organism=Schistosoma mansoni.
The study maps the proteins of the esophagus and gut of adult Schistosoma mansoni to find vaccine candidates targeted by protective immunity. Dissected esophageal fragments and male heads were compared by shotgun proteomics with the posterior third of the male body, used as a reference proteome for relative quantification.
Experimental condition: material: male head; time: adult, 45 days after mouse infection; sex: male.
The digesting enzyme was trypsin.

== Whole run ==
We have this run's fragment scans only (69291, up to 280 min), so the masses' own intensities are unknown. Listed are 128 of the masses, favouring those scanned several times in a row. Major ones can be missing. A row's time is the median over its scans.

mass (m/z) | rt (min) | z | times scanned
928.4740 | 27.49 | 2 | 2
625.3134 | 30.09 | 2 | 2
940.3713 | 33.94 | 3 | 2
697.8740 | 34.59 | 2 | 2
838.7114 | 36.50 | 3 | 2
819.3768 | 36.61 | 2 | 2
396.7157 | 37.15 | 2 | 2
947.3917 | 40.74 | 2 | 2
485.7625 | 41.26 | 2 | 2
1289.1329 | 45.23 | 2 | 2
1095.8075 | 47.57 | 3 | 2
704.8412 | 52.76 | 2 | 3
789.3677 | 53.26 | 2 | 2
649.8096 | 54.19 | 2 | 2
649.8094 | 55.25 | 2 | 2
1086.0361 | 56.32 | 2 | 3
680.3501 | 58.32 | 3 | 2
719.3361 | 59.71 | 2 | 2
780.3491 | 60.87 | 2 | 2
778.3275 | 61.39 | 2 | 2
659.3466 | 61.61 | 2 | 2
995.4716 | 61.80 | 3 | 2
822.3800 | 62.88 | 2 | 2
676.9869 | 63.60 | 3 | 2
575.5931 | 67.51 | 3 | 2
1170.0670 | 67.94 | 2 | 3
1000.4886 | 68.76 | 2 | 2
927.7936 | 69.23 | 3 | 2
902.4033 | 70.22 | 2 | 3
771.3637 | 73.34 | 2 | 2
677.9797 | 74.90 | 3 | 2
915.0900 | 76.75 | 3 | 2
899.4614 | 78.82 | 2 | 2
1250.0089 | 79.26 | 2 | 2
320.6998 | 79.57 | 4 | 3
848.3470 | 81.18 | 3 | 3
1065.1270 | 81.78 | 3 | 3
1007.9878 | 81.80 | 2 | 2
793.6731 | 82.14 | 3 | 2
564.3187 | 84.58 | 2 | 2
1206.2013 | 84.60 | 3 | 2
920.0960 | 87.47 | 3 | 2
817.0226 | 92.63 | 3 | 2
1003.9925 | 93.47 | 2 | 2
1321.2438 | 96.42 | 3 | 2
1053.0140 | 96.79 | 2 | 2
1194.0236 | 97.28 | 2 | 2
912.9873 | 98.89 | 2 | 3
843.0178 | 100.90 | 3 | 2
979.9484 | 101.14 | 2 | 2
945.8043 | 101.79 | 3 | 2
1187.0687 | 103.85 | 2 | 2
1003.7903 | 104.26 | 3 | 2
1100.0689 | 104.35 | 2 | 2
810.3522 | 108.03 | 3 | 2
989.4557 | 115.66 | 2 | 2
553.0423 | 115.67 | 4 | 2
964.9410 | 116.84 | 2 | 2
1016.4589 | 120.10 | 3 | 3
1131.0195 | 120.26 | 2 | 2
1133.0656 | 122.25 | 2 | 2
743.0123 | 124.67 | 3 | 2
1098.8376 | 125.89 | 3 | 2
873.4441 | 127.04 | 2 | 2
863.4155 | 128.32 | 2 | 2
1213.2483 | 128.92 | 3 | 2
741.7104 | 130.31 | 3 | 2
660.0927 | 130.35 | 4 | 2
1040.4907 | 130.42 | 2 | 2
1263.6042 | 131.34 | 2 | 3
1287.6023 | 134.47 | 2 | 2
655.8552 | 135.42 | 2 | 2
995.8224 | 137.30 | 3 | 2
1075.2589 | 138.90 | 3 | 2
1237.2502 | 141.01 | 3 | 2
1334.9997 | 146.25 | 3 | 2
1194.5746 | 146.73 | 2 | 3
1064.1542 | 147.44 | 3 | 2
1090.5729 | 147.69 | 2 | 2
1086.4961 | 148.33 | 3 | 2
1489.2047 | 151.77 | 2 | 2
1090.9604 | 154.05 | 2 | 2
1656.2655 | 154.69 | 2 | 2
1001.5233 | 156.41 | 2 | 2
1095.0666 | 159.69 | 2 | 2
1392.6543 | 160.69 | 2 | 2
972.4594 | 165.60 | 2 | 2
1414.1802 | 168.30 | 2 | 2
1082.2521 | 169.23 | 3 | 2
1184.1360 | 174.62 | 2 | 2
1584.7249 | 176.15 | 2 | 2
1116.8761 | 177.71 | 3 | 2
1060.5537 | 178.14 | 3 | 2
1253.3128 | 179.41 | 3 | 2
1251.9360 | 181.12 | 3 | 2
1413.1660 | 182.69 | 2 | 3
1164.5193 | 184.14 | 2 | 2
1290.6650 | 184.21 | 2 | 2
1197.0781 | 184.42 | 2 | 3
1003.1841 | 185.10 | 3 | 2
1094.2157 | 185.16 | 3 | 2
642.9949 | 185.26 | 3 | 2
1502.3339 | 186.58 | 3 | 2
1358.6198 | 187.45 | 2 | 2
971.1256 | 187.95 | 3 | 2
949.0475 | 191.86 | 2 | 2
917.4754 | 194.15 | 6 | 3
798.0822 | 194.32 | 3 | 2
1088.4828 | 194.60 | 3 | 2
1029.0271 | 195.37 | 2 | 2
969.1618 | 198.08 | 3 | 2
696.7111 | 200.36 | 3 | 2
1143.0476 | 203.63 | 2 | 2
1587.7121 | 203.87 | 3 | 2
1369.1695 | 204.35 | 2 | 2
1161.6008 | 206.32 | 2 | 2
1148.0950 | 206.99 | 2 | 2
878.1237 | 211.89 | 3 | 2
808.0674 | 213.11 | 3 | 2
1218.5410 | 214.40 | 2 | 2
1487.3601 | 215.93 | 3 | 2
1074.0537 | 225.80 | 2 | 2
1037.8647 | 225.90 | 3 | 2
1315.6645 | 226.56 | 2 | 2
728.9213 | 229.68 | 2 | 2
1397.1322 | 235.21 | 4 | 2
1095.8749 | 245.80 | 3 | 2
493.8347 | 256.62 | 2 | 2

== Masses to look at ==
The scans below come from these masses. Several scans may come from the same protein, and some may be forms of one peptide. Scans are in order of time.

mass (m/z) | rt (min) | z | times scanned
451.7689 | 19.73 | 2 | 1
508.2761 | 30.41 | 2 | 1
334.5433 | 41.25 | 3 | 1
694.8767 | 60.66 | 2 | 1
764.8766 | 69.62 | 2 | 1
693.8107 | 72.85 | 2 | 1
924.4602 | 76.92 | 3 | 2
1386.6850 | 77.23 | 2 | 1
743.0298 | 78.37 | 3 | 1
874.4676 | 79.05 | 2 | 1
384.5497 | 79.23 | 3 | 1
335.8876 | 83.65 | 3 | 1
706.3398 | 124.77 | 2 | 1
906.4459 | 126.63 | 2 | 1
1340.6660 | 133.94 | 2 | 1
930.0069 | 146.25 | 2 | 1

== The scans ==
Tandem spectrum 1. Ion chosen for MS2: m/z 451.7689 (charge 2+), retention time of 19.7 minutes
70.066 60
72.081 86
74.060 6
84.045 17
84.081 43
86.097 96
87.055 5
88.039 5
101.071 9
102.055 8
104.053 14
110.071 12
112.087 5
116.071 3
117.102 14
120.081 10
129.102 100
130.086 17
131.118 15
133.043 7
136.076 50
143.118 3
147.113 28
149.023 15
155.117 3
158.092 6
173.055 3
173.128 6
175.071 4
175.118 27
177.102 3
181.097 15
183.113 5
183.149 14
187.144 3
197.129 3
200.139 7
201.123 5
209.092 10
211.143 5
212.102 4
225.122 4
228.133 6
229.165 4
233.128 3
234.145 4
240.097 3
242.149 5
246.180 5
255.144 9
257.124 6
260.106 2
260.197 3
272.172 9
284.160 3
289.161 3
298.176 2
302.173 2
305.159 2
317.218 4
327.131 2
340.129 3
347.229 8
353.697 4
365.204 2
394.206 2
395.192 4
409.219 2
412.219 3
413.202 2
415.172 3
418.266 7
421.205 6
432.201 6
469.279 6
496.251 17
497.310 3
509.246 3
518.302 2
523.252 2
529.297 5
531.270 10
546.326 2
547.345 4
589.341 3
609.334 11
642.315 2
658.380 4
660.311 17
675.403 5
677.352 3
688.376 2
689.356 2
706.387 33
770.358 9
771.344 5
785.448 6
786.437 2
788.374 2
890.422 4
Interpreted peaks:
72.081 imm(V)
74.060 imm(T)
84.045 imm(Q-NH3)
84.081 imm(K-NH3)
86.097 imm(L/I)
101.071 imm(Q)
129.102 y1-H2O
130.086 y1-NH3
147.113 y1
200.139 a2
228.133 b2
246.180 y2
284.160 int SIT-H2O
302.173 int SIT
347.229 y3
547.345 y5
658.380 y6-NH3
675.403 y6
785.448 y7-H2O
786.437 y7-NH3
Proposed peptide: VQQSITVK (95%)
Protein: non-specific serine/threonine protein kinase (A0A5K4ELN3)

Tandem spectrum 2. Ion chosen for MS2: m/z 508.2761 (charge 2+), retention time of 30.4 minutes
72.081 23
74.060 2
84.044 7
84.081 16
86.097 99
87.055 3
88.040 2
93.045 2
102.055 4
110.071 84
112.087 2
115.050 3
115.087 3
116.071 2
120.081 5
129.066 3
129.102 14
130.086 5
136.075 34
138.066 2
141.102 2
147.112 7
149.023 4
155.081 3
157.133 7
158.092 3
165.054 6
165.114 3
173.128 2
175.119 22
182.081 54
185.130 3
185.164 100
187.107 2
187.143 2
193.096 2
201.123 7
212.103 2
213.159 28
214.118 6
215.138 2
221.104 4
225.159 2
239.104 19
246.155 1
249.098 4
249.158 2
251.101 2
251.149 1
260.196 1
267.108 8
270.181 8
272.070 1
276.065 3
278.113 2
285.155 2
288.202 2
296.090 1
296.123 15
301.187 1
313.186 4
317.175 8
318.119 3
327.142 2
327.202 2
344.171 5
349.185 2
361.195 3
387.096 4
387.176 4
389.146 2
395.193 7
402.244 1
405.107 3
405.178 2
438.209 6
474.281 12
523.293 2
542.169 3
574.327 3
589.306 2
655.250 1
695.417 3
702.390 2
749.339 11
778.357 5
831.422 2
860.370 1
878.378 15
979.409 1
Interpreted peaks:
84.044 imm(E-H2O)
86.097 imm(L/I)
102.055 imm(E)
112.087 imm(R-NH3)
157.133 a2
158.092 y1-NH3
175.119 y1
185.130 b2
246.155 y2
574.327 y5
702.390 y6
831.422 y7
Proposed peptide: ALEQSLQAR (90%)
Protein: non-specific serine/threonine protein kinase (A0A5K4ELN3)
Looks chimeric with: HEC(+57.02)DLWR/2 at m/z 508.22, with b2 267.108, y2 361.195, y3 474.281, b4 542.169, y4 589.306, b5 655.250, y5 749.339, y6 878.378

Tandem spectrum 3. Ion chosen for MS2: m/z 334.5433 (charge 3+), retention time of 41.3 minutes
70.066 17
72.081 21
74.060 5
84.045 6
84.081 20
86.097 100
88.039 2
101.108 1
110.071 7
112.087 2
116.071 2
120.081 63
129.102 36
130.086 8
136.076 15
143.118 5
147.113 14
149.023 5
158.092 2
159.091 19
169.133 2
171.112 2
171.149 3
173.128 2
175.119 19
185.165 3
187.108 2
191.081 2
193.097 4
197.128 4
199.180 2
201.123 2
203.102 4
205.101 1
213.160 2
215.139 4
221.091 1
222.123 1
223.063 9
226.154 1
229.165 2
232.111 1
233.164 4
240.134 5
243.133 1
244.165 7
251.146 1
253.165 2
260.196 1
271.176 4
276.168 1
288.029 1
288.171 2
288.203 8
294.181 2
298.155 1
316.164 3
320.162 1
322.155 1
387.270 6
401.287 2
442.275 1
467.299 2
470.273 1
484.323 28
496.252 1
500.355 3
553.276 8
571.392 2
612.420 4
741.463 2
Interpreted peaks:
70.066 imm(P)
72.081 imm(V)
84.045 imm(E-H2O)
84.081 imm(K-NH3)
86.097 imm(L/I)
101.108 imm(K)
112.087 imm(R-NH3)
120.081 imm(F)
158.092 y1-NH3
169.133 int PV-CO
175.119 y1
185.165 int VI-CO
197.128 int PV
213.160 int VI
215.139 int LE-CO
226.154 int KP
233.164 a2
243.133 int LE
271.176 y2-NH3
288.203 y2
387.270 y3
467.299 y4-NH3
484.323 y4
612.420 y5
741.463 y6
Proposed peptide: FLEKPVIR (99%)
Protein: non-specific serine/threonine protein kinase (A0A5K4ELN3)

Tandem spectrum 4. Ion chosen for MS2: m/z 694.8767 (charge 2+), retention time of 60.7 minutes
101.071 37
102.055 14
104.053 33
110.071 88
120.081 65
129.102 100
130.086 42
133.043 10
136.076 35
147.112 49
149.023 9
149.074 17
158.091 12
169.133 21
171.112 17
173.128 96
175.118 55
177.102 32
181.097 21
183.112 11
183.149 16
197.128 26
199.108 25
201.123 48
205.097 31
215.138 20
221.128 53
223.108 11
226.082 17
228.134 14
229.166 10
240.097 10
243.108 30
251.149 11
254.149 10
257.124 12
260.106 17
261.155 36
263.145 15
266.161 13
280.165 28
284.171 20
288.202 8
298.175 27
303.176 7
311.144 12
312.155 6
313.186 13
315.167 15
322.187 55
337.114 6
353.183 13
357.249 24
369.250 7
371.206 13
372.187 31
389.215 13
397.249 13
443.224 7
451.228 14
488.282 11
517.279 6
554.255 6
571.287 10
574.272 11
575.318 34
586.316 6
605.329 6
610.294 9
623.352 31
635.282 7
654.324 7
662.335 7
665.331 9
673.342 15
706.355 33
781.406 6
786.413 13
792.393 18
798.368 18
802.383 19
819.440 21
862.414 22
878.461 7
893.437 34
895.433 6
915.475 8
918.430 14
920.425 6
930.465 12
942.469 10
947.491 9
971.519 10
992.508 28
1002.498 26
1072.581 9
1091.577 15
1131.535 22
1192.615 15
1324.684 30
Interpreted peaks:
129.102 y1-H2O
130.086 y1-NH3
133.043 imm(C(cam))
147.112 y1
169.133 a2
197.128 b2
280.165 b3-H2O
298.175 b3
353.183 y6^2
357.249 y3
369.250 a4
397.249 b4
517.279 y4
792.393 y7
893.437 y8
992.508 y9
1091.577 y10
1192.615 y11
Proposed peptide: VPTVVTSTSC(+57.02)PIK (99%)
Protein: non-specific serine/threonine protein kinase (A0A5K4ELN3)
Looks chimeric with: SLNQQLMSVQNK/2 at m/z 695.36, with b2 201.123, y2 261.155, b3 315.167, y3 389.215, b4 443.224, y4 488.282, y5 575.318, y6 706.355, y7 819.440, y8 947.491

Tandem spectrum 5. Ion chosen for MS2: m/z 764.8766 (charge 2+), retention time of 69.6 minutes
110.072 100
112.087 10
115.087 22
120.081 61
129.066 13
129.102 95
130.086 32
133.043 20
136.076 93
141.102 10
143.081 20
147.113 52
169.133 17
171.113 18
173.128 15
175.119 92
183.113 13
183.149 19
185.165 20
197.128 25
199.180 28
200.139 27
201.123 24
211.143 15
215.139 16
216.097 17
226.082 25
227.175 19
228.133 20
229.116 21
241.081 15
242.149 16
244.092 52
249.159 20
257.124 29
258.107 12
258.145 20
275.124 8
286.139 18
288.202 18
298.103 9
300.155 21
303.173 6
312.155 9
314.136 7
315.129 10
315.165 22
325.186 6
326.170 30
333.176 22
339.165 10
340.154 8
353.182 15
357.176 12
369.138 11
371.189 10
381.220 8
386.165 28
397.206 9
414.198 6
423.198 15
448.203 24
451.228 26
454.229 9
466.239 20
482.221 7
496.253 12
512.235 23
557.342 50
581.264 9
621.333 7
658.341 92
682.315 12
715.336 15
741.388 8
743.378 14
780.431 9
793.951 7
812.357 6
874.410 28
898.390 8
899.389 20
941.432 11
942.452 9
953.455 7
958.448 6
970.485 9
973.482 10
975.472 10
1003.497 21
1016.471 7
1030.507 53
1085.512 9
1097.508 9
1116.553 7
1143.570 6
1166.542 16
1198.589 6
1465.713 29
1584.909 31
Interpreted peaks:
115.087 a2
129.102 y1-H2O
130.086 y1-NH3
143.081 b2
147.113 y1
257.124 b3
300.155 int EIG
314.136 int SEP
315.129 int ANE
315.165 y3-H2O
326.170 int PLD
333.176 y3
339.165 int NEI-H2O
357.176 int NEI
369.138 b4-NH3
386.165 b4
397.206 int PLDA
414.198 int NEIG
448.203 y4
482.221 b5-NH3
512.235 int PLDAD
658.341 y6
874.410 y8
973.482 y9
1030.507 y10
Proposed peptide: AANEIGVSEPLDADK (99%)
Protein: non-specific serine/threonine protein kinase (A0A5K4ELN3)
Looks chimeric with: QLQEESETDYQR/2 at m/z 763.34, with y1 175.119, b2 242.149, y3 466.239, y4 581.264, y5 682.315, y7 898.390

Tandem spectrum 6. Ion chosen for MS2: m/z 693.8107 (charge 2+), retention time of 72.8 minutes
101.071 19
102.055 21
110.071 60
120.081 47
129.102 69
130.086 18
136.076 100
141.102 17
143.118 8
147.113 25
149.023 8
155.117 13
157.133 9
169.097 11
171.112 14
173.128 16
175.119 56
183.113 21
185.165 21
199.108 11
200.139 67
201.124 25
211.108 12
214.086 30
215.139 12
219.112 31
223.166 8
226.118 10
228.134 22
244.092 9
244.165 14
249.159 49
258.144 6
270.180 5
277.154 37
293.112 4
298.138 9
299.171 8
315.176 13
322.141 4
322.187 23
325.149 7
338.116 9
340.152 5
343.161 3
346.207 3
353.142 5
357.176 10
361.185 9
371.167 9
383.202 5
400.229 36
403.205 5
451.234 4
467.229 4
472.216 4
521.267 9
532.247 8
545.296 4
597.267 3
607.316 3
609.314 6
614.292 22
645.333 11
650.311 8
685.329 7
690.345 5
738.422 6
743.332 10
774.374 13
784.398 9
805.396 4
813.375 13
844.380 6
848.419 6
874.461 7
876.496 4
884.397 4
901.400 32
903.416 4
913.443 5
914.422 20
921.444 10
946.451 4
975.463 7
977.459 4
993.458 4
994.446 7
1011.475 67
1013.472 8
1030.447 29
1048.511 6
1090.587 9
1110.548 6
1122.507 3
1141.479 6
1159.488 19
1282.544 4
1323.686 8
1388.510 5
Interpreted peaks:
102.055 imm(E)
120.081 imm(F)
136.076 imm(Y)
175.119 y1
200.139 a2
211.108 b2-NH3
228.134 b2
322.187 y2
340.152 b3-NH3
357.176 b3
451.234 y3
597.267 y4-NH3
614.292 y4
743.332 y5
844.380 y6
901.400 y7
1030.447 y8
1141.479 y9-H2O
1159.488 y9
Proposed peptide: NLEEGTEYEFR (99%)
Protein: non-specific serine/threonine protein kinase (A0A5K4ELN3)

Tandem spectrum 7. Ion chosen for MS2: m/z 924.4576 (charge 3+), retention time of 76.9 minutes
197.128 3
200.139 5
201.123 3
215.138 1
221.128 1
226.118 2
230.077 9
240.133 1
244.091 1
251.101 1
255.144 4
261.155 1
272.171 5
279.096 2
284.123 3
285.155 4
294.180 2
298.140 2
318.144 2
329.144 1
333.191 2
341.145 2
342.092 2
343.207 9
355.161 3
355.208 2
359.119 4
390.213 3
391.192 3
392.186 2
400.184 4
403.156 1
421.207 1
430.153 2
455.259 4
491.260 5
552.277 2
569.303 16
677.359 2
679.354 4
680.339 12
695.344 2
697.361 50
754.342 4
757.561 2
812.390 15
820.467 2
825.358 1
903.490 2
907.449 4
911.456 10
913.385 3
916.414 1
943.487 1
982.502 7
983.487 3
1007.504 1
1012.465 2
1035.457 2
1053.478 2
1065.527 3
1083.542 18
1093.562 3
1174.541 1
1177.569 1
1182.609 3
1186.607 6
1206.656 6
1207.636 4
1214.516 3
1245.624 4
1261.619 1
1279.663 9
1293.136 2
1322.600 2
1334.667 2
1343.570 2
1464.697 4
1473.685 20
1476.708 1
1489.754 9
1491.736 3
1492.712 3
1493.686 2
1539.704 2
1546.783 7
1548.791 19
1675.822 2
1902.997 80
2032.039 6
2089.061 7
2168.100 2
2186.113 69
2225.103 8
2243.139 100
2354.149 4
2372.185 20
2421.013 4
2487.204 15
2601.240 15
Interpreted peaks:
197.128 int PV
201.123 int VT
226.118 int QP
230.077 int ND
244.091 int DQ
255.144 y2-NH3
272.171 y2
284.123 int EGP
285.155 b3
298.140 int PEA
329.144 int VND
341.145 int DQP
343.207 y3
355.161 int QPE
355.208 int PTR
359.119 int NDE
400.184 b4
552.277 y5-NH3
569.303 y5
679.354 y6-H2O
680.339 y6-NH3
697.361 y6
812.390 y7
911.456 y8
943.487 y18-NH3^2
982.502 y9
1065.527 y10-H2O
1083.542 y10
1093.562 y21^2
1182.609 y11
1279.663 y12
1464.697 a15
1492.712 b15
1548.791 y15
1902.997 y18
2032.039 y19
2089.061 y20
2168.100 y21-H2O
2186.113 y21
2243.139 y22
2354.149 y23-H2O
2372.185 y23
2487.204 y24
2601.240 y25
Proposed peptide: AVNDEGPGEPTRPTAPVTAVDQPEAPR (99%)
Protein: non-specific serine/threonine protein kinase (A0A5K4ELN3)

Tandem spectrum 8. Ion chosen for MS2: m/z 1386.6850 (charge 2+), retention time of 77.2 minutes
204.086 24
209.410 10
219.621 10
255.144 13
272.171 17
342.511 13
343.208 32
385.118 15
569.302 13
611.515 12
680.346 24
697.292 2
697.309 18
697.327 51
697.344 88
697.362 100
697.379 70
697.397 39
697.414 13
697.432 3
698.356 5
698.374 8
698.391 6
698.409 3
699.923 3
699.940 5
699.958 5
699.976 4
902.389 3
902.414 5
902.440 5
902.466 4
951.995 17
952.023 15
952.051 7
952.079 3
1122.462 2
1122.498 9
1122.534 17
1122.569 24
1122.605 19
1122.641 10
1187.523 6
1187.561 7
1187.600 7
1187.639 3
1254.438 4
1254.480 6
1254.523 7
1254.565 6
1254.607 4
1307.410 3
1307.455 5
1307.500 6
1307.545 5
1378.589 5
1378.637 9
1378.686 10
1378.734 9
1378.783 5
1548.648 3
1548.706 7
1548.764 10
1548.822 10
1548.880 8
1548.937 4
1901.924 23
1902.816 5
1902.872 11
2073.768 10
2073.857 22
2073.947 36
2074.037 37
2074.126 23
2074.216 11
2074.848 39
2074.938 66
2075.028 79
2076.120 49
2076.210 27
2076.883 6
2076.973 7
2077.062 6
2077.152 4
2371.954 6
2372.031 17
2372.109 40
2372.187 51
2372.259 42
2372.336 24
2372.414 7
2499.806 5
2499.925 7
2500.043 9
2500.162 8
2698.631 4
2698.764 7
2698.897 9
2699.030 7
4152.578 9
Interpreted peaks:
255.144 y2-NH3
272.171 y2
343.208 y3
569.302 y5
680.346 y6-NH3
697.362 y6
951.995 y18^2
1548.822 y15
2075.028 b21
2372.187 y23
2500.162 b25
Proposed peptide: AVNDEGPGEPTRPTAPVTAVDQPEAPR isolated at M+1 (50%)
Protein: non-specific serine/threonine protein kinase (A0A5K4ELN3), if the peptide is right

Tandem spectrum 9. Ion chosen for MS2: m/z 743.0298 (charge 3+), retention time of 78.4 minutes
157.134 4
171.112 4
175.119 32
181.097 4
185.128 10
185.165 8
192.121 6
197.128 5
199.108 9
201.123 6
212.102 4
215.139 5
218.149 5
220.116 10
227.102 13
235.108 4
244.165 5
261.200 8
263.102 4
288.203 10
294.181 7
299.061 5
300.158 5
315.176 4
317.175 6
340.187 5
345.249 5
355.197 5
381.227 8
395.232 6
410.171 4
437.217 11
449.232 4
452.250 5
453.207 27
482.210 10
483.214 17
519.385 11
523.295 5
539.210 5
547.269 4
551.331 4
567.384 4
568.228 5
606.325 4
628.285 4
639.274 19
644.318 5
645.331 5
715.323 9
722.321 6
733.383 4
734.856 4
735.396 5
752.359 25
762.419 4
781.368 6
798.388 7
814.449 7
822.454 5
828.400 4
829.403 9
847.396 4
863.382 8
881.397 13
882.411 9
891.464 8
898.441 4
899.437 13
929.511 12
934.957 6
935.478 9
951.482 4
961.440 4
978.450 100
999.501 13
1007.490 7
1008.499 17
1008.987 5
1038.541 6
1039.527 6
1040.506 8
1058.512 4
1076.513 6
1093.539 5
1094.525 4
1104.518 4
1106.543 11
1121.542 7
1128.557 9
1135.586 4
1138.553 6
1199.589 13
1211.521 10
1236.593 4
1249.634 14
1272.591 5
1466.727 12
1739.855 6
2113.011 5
Interpreted peaks:
157.134 int IA-CO
175.119 y1
185.128 int IA
199.108 int PE-CO
212.102 b2
227.102 int PE
340.187 int PEI
355.197 int PEK
452.250 int PPEK
453.207 y3
568.228 y4
606.325 int PGPPEK
639.274 y5
644.318 b5
734.856 y13-H2O^2
752.359 y6
781.368 b7-NH3
798.388 b7
863.382 y7-H2O
881.397 y7
934.957 y16^2
961.440 y8-NH3
978.450 y8
999.501 y17-H2O^2
1008.499 y17^2
1093.539 a10
1104.518 b10-NH3
1106.543 y9
1121.542 b10
1249.634 b11
1739.855 y15
2113.011 y18
Proposed peptide: NPFERPGPPEKPEIADYDR (99%)
Protein: non-specific serine/threonine protein kinase (A0A5K4ELN3)

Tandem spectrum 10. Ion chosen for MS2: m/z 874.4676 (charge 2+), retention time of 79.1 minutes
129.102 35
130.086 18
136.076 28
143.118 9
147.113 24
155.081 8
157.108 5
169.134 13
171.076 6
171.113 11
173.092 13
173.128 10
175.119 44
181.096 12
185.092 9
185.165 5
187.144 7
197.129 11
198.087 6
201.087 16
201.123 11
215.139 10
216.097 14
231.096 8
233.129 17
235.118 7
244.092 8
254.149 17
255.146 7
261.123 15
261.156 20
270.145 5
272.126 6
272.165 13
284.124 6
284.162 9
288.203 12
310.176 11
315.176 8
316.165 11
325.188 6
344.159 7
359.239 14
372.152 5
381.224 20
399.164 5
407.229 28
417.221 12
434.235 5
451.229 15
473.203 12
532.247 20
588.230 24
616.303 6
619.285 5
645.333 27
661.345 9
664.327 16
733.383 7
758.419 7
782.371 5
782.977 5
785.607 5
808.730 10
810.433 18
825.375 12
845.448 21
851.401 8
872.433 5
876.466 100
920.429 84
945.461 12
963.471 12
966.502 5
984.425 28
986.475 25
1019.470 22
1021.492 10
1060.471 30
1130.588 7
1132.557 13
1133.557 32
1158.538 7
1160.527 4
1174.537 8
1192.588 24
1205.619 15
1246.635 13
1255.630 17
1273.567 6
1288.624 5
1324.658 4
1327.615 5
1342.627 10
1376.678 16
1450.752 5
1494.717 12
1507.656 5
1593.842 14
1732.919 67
Interpreted peaks:
129.102 y1-H2O
130.086 y1-NH3
136.076 imm(Y)
143.118 a2
147.113 y1
171.113 b2
254.149 b3-H2O
310.176 y2
325.188 b4-H2O
407.229 y3
945.461 y8-H2O
963.471 y8
1205.619 y10
Proposed peptide: GLTATVNKLEEGQPYK (90%)
Protein: non-specific serine/threonine protein kinase (A0A5K4ELN3)
Looks chimeric with: AEATEIIGNDEAVTGTR/2 at m/z 873.93, with y1 175.119, b2 201.087, b3 272.126, y4 434.235, y7 733.383, y10 1019.470, y11 1132.557

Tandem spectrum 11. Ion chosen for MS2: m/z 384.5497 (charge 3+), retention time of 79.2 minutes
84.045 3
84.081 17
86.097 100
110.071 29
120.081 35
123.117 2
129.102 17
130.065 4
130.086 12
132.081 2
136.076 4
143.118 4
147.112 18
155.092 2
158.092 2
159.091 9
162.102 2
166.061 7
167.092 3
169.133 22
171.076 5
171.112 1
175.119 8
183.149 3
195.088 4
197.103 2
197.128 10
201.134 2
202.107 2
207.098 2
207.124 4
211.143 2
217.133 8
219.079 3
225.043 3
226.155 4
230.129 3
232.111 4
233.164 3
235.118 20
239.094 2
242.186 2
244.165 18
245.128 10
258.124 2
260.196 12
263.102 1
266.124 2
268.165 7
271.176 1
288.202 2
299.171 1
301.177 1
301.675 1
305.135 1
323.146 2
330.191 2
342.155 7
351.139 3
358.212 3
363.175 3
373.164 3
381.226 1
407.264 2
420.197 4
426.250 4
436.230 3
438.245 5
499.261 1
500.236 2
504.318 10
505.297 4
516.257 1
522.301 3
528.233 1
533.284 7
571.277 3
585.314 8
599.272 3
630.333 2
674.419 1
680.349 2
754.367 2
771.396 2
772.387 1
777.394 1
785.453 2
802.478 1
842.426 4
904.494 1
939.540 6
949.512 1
Interpreted peaks:
84.081 imm(K-NH3)
86.097 imm(L/I)
110.071 imm(H)
120.081 imm(F)
129.102 y1-H2O
130.086 y1-NH3
143.118 int VA-CO
147.112 y1
159.091 imm(W)
167.092 int GH-CO
169.133 int PV-CO
171.112 int VA
183.149 a2
195.088 int GH
197.128 int PV
207.124 int HP-CO
211.143 b2
226.155 y2-H2O
230.129 int AW-CO
235.118 int HP
244.165 y2
258.124 int AW
268.165 int PVA
342.155 int FGH
381.226 y3
438.245 y4
528.233 int WFGH
585.314 y5
754.367 y6-NH3
771.396 y6
842.426 y7
Proposed peptide: LPVAWFGHPK (99%)
Protein: non-specific serine/threonine protein kinase (A0A5K4ELN3)

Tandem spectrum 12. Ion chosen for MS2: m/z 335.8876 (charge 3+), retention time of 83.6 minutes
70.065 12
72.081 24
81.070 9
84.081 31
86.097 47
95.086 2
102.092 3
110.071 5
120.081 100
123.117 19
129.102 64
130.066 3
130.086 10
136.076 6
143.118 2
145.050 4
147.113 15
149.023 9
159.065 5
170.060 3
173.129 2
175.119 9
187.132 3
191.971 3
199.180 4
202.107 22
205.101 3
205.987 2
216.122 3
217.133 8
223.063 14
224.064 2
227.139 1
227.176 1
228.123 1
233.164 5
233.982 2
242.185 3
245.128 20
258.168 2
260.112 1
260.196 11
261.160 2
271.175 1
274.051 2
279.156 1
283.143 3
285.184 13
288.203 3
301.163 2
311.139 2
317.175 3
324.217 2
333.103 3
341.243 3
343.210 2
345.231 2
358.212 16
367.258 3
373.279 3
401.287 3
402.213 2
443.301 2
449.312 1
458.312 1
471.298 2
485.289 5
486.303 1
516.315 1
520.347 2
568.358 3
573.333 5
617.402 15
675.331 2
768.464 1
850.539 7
Interpreted peaks:
70.065 imm(P)
84.081 imm(K-NH3)
86.097 imm(L/I)
120.081 imm(F)
129.102 y1-H2O
130.086 y1-NH3
147.113 y1
233.164 a2
242.185 y2-H2O
260.196 y2
261.160 b2
358.212 int PFI
373.279 y3
458.312 a4
471.298 int PFII
486.303 b4
520.347 y4
617.402 y5
Proposed peptide: FLKPFIIK (99%)
Protein: non-specific serine/threonine protein kinase (A0A5K4ELN3)

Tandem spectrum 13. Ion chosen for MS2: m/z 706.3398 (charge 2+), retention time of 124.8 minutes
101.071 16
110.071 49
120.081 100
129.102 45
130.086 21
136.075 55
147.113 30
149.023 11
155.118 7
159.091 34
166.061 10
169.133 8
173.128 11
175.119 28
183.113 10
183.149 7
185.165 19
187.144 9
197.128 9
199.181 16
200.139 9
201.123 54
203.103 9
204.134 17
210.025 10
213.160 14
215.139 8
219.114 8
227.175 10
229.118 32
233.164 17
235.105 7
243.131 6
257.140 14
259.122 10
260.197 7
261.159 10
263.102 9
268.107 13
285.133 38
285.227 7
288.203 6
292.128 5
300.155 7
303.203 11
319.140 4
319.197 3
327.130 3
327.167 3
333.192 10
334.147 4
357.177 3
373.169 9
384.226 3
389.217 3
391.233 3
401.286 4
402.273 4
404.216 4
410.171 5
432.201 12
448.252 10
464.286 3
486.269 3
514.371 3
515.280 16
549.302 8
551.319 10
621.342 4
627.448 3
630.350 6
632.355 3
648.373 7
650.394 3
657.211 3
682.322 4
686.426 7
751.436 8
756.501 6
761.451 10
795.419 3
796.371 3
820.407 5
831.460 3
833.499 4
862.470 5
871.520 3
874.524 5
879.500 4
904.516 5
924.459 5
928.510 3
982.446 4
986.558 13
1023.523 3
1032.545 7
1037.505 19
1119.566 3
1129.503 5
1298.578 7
Interpreted peaks:
101.071 imm(Q)
120.081 imm(F)
129.102 y1-H2O
130.086 y1-NH3
147.113 y1
159.091 imm(W)
260.197 y2
464.286 y4
551.319 y5
650.394 y6
751.436 y7
862.470 y8-NH3
879.500 y8
Proposed peptide: GSDSWQTVSGFLK (90%)
Protein: non-specific serine/threonine protein kinase (A0A5K4ELN3)

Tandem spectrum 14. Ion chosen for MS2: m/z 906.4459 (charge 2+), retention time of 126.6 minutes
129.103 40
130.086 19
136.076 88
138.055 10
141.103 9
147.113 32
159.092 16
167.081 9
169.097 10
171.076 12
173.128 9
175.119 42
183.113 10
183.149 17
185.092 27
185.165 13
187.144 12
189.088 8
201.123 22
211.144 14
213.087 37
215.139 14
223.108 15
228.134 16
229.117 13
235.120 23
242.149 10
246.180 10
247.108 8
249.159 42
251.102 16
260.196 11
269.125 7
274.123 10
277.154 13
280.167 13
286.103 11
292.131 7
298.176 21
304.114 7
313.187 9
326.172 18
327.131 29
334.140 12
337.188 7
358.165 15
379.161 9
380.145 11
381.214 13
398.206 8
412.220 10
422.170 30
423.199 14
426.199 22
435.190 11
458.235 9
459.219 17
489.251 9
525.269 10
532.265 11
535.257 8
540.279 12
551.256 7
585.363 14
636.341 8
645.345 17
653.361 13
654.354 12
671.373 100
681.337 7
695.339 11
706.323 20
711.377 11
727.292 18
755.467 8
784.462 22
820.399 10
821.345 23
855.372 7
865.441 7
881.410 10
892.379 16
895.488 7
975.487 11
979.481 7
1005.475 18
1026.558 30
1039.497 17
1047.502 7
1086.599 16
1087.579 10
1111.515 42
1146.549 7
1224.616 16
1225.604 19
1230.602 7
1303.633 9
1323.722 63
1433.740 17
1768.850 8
Interpreted peaks:
129.103 y1-H2O
130.086 y1-NH3
136.076 imm(Y)
147.113 y1
171.076 b2-H2O
189.088 b2
334.140 b3-H2O
422.170 y3
435.190 b4-H2O
535.257 y4
551.256 y10-NH3^2
706.323 y6
821.345 y7
892.379 y8
1005.475 y9
1146.549 b11-NH3
Proposed peptide: STYTLQLLAN(+0.98)GNIC(+57.02)DK (98%)
Protein: non-specific serine/threonine protein kinase (A0A5K4ELN3)

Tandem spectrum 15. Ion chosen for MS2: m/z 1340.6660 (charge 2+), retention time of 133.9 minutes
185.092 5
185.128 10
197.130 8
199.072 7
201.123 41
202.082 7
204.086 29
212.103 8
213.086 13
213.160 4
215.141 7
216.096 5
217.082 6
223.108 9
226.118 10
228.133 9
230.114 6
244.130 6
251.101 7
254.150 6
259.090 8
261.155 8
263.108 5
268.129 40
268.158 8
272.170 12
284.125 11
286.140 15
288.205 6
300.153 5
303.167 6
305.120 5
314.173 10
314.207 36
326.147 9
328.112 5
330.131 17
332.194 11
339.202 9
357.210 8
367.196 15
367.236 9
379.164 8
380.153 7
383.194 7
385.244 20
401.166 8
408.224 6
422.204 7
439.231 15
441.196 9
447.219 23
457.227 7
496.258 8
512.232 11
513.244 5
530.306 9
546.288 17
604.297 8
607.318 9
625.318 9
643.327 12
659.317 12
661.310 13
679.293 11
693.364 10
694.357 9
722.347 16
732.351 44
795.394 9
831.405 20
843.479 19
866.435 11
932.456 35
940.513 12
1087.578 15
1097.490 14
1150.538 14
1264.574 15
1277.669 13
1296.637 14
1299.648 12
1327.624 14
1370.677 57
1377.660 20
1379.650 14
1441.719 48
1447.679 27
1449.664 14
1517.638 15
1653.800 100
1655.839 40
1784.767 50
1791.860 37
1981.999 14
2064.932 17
Interpreted peaks:
201.123 b2
244.130 y2-NH3
261.155 y2
268.129 int PST-H2O
284.125 int PDA
286.140 int PST
314.173 int LAE
314.207 b3
326.147 int PNN
330.131 int AEE
332.194 y3
367.236 b4-H2O
383.194 int VPDA
385.244 b4
401.166 int ADVD
439.231 int PNNL
447.219 y4
546.288 y5
625.318 b6-H2O
643.327 b6
661.310 y6
732.351 y7
932.456 y9
1370.677 y13
1441.719 y14
1653.800 y16
Proposed peptide: SILAEEPSTVPDAPNNLTVADVDANK (99%)
Protein: non-specific serine/threonine protein kinase (A0A5K4ELN3)

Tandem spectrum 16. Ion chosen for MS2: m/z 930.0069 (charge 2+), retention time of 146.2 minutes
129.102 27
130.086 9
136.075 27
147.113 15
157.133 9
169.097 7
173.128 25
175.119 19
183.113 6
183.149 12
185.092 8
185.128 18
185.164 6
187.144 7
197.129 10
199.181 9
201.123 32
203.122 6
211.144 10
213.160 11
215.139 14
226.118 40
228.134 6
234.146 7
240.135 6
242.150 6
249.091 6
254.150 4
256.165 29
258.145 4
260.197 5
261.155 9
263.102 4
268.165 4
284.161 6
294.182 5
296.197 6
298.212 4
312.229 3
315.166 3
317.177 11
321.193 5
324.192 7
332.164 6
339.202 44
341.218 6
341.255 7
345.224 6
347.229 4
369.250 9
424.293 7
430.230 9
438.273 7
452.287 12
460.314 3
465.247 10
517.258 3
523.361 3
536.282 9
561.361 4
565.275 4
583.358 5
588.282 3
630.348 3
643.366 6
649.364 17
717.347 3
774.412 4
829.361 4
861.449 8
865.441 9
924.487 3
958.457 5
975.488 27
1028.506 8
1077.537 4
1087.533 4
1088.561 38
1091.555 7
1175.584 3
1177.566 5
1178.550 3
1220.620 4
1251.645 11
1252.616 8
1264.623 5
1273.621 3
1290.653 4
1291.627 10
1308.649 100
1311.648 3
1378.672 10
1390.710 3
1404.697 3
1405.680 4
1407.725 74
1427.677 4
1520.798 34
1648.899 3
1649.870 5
Interpreted peaks:
136.075 imm(Y)
175.119 y1
183.149 a2
185.164 int IV-CO
211.144 b2
213.160 int IV
226.118 int PQ
228.134 int LN
242.150 int QI
315.166 int LNS
321.193 b3-H2O
339.202 b3
341.218 int QIV
345.224 y3
424.293 a4
438.273 int PQIV
452.287 b4
536.282 y10-NH3^2
774.412 y7
861.449 y8
958.457 y9-NH3
975.488 y9
1088.561 y10
1251.645 y11
1290.653 y12-H2O
1291.627 y12-NH3
1308.649 y12
1390.710 y13-NH3
1407.725 y13
1520.798 y14
Proposed peptide: LPQIVGYLNSQTAELGR (99%)
Protein: non-specific serine/threonine protein kinase (A0A5K4ELN3)

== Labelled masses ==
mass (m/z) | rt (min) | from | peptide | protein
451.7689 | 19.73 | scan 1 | VQQSITVK | non-specific serine/threonine protein kinase (A0A5K4ELN3)
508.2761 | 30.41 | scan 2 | ALEQSLQAR | non-specific serine/threonine protein kinase (A0A5K4ELN3)
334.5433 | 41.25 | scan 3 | FLEKPVIR | non-specific serine/threonine protein kinase (A0A5K4ELN3)
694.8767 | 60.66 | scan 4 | VPTVVTSTSC(+57.02)PIK | non-specific serine/threonine protein kinase (A0A5K4ELN3)
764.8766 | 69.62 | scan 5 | AANEIGVSEPLDADK | non-specific serine/threonine protein kinase (A0A5K4ELN3)
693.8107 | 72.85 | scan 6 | NLEEGTEYEFR | non-specific serine/threonine protein kinase (A0A5K4ELN3)
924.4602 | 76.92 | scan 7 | AVNDEGPGEPTRPTAPVTAVDQPEAPR | non-specific serine/threonine protein kinase (A0A5K4ELN3)
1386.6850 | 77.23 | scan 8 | AVNDEGPGEPTRPTAPVTAVDQPEAPR isolated at M+1 (uncertain) | non-specific serine/threonine protein kinase (A0A5K4ELN3), if the peptide is right
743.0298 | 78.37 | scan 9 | NPFERPGPPEKPEIADYDR | non-specific serine/threonine protein kinase (A0A5K4ELN3)
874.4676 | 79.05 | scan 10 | GLTATVNKLEEGQPYK | non-specific serine/threonine protein kinase (A0A5K4ELN3)
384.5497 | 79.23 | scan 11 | LPVAWFGHPK | non-specific serine/threonine protein kinase (A0A5K4ELN3)
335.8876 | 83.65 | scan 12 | FLKPFIIK | non-specific serine/threonine protein kinase (A0A5K4ELN3)
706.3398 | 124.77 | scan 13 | GSDSWQTVSGFLK | non-specific serine/threonine protein kinase (A0A5K4ELN3)
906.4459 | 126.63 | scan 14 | STYTLQLLAN(+0.98)GNIC(+57.02)DK | non-specific serine/threonine protein kinase (A0A5K4ELN3)
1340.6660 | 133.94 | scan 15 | SILAEEPSTVPDAPNNLTVADVDANK | non-specific serine/threonine protein kinase (A0A5K4ELN3)
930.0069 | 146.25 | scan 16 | LPQIVGYLNSQTAELGR | non-specific serine/threonine protein kinase (A0A5K4ELN3)

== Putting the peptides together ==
- Scans 1, 2, 3, 4, 5, 6, 7, 9, 10, 11, 12, 13, 14, 15 and 16: 15 peptides of non-specific serine/threonine protein kinase (A0A5K4ELN3). These scans cover residues 111-118, 394-401, 411-427, 483-498, 559-567, 1253-1260, 1406-1421, 1446-1464, 2440-2454, 2718-2730, 2941-2967, 2998-3007, 3476-3501, 4135-4147 and 4155-4165 of its 6393 residues. Scan 8 may belong here too.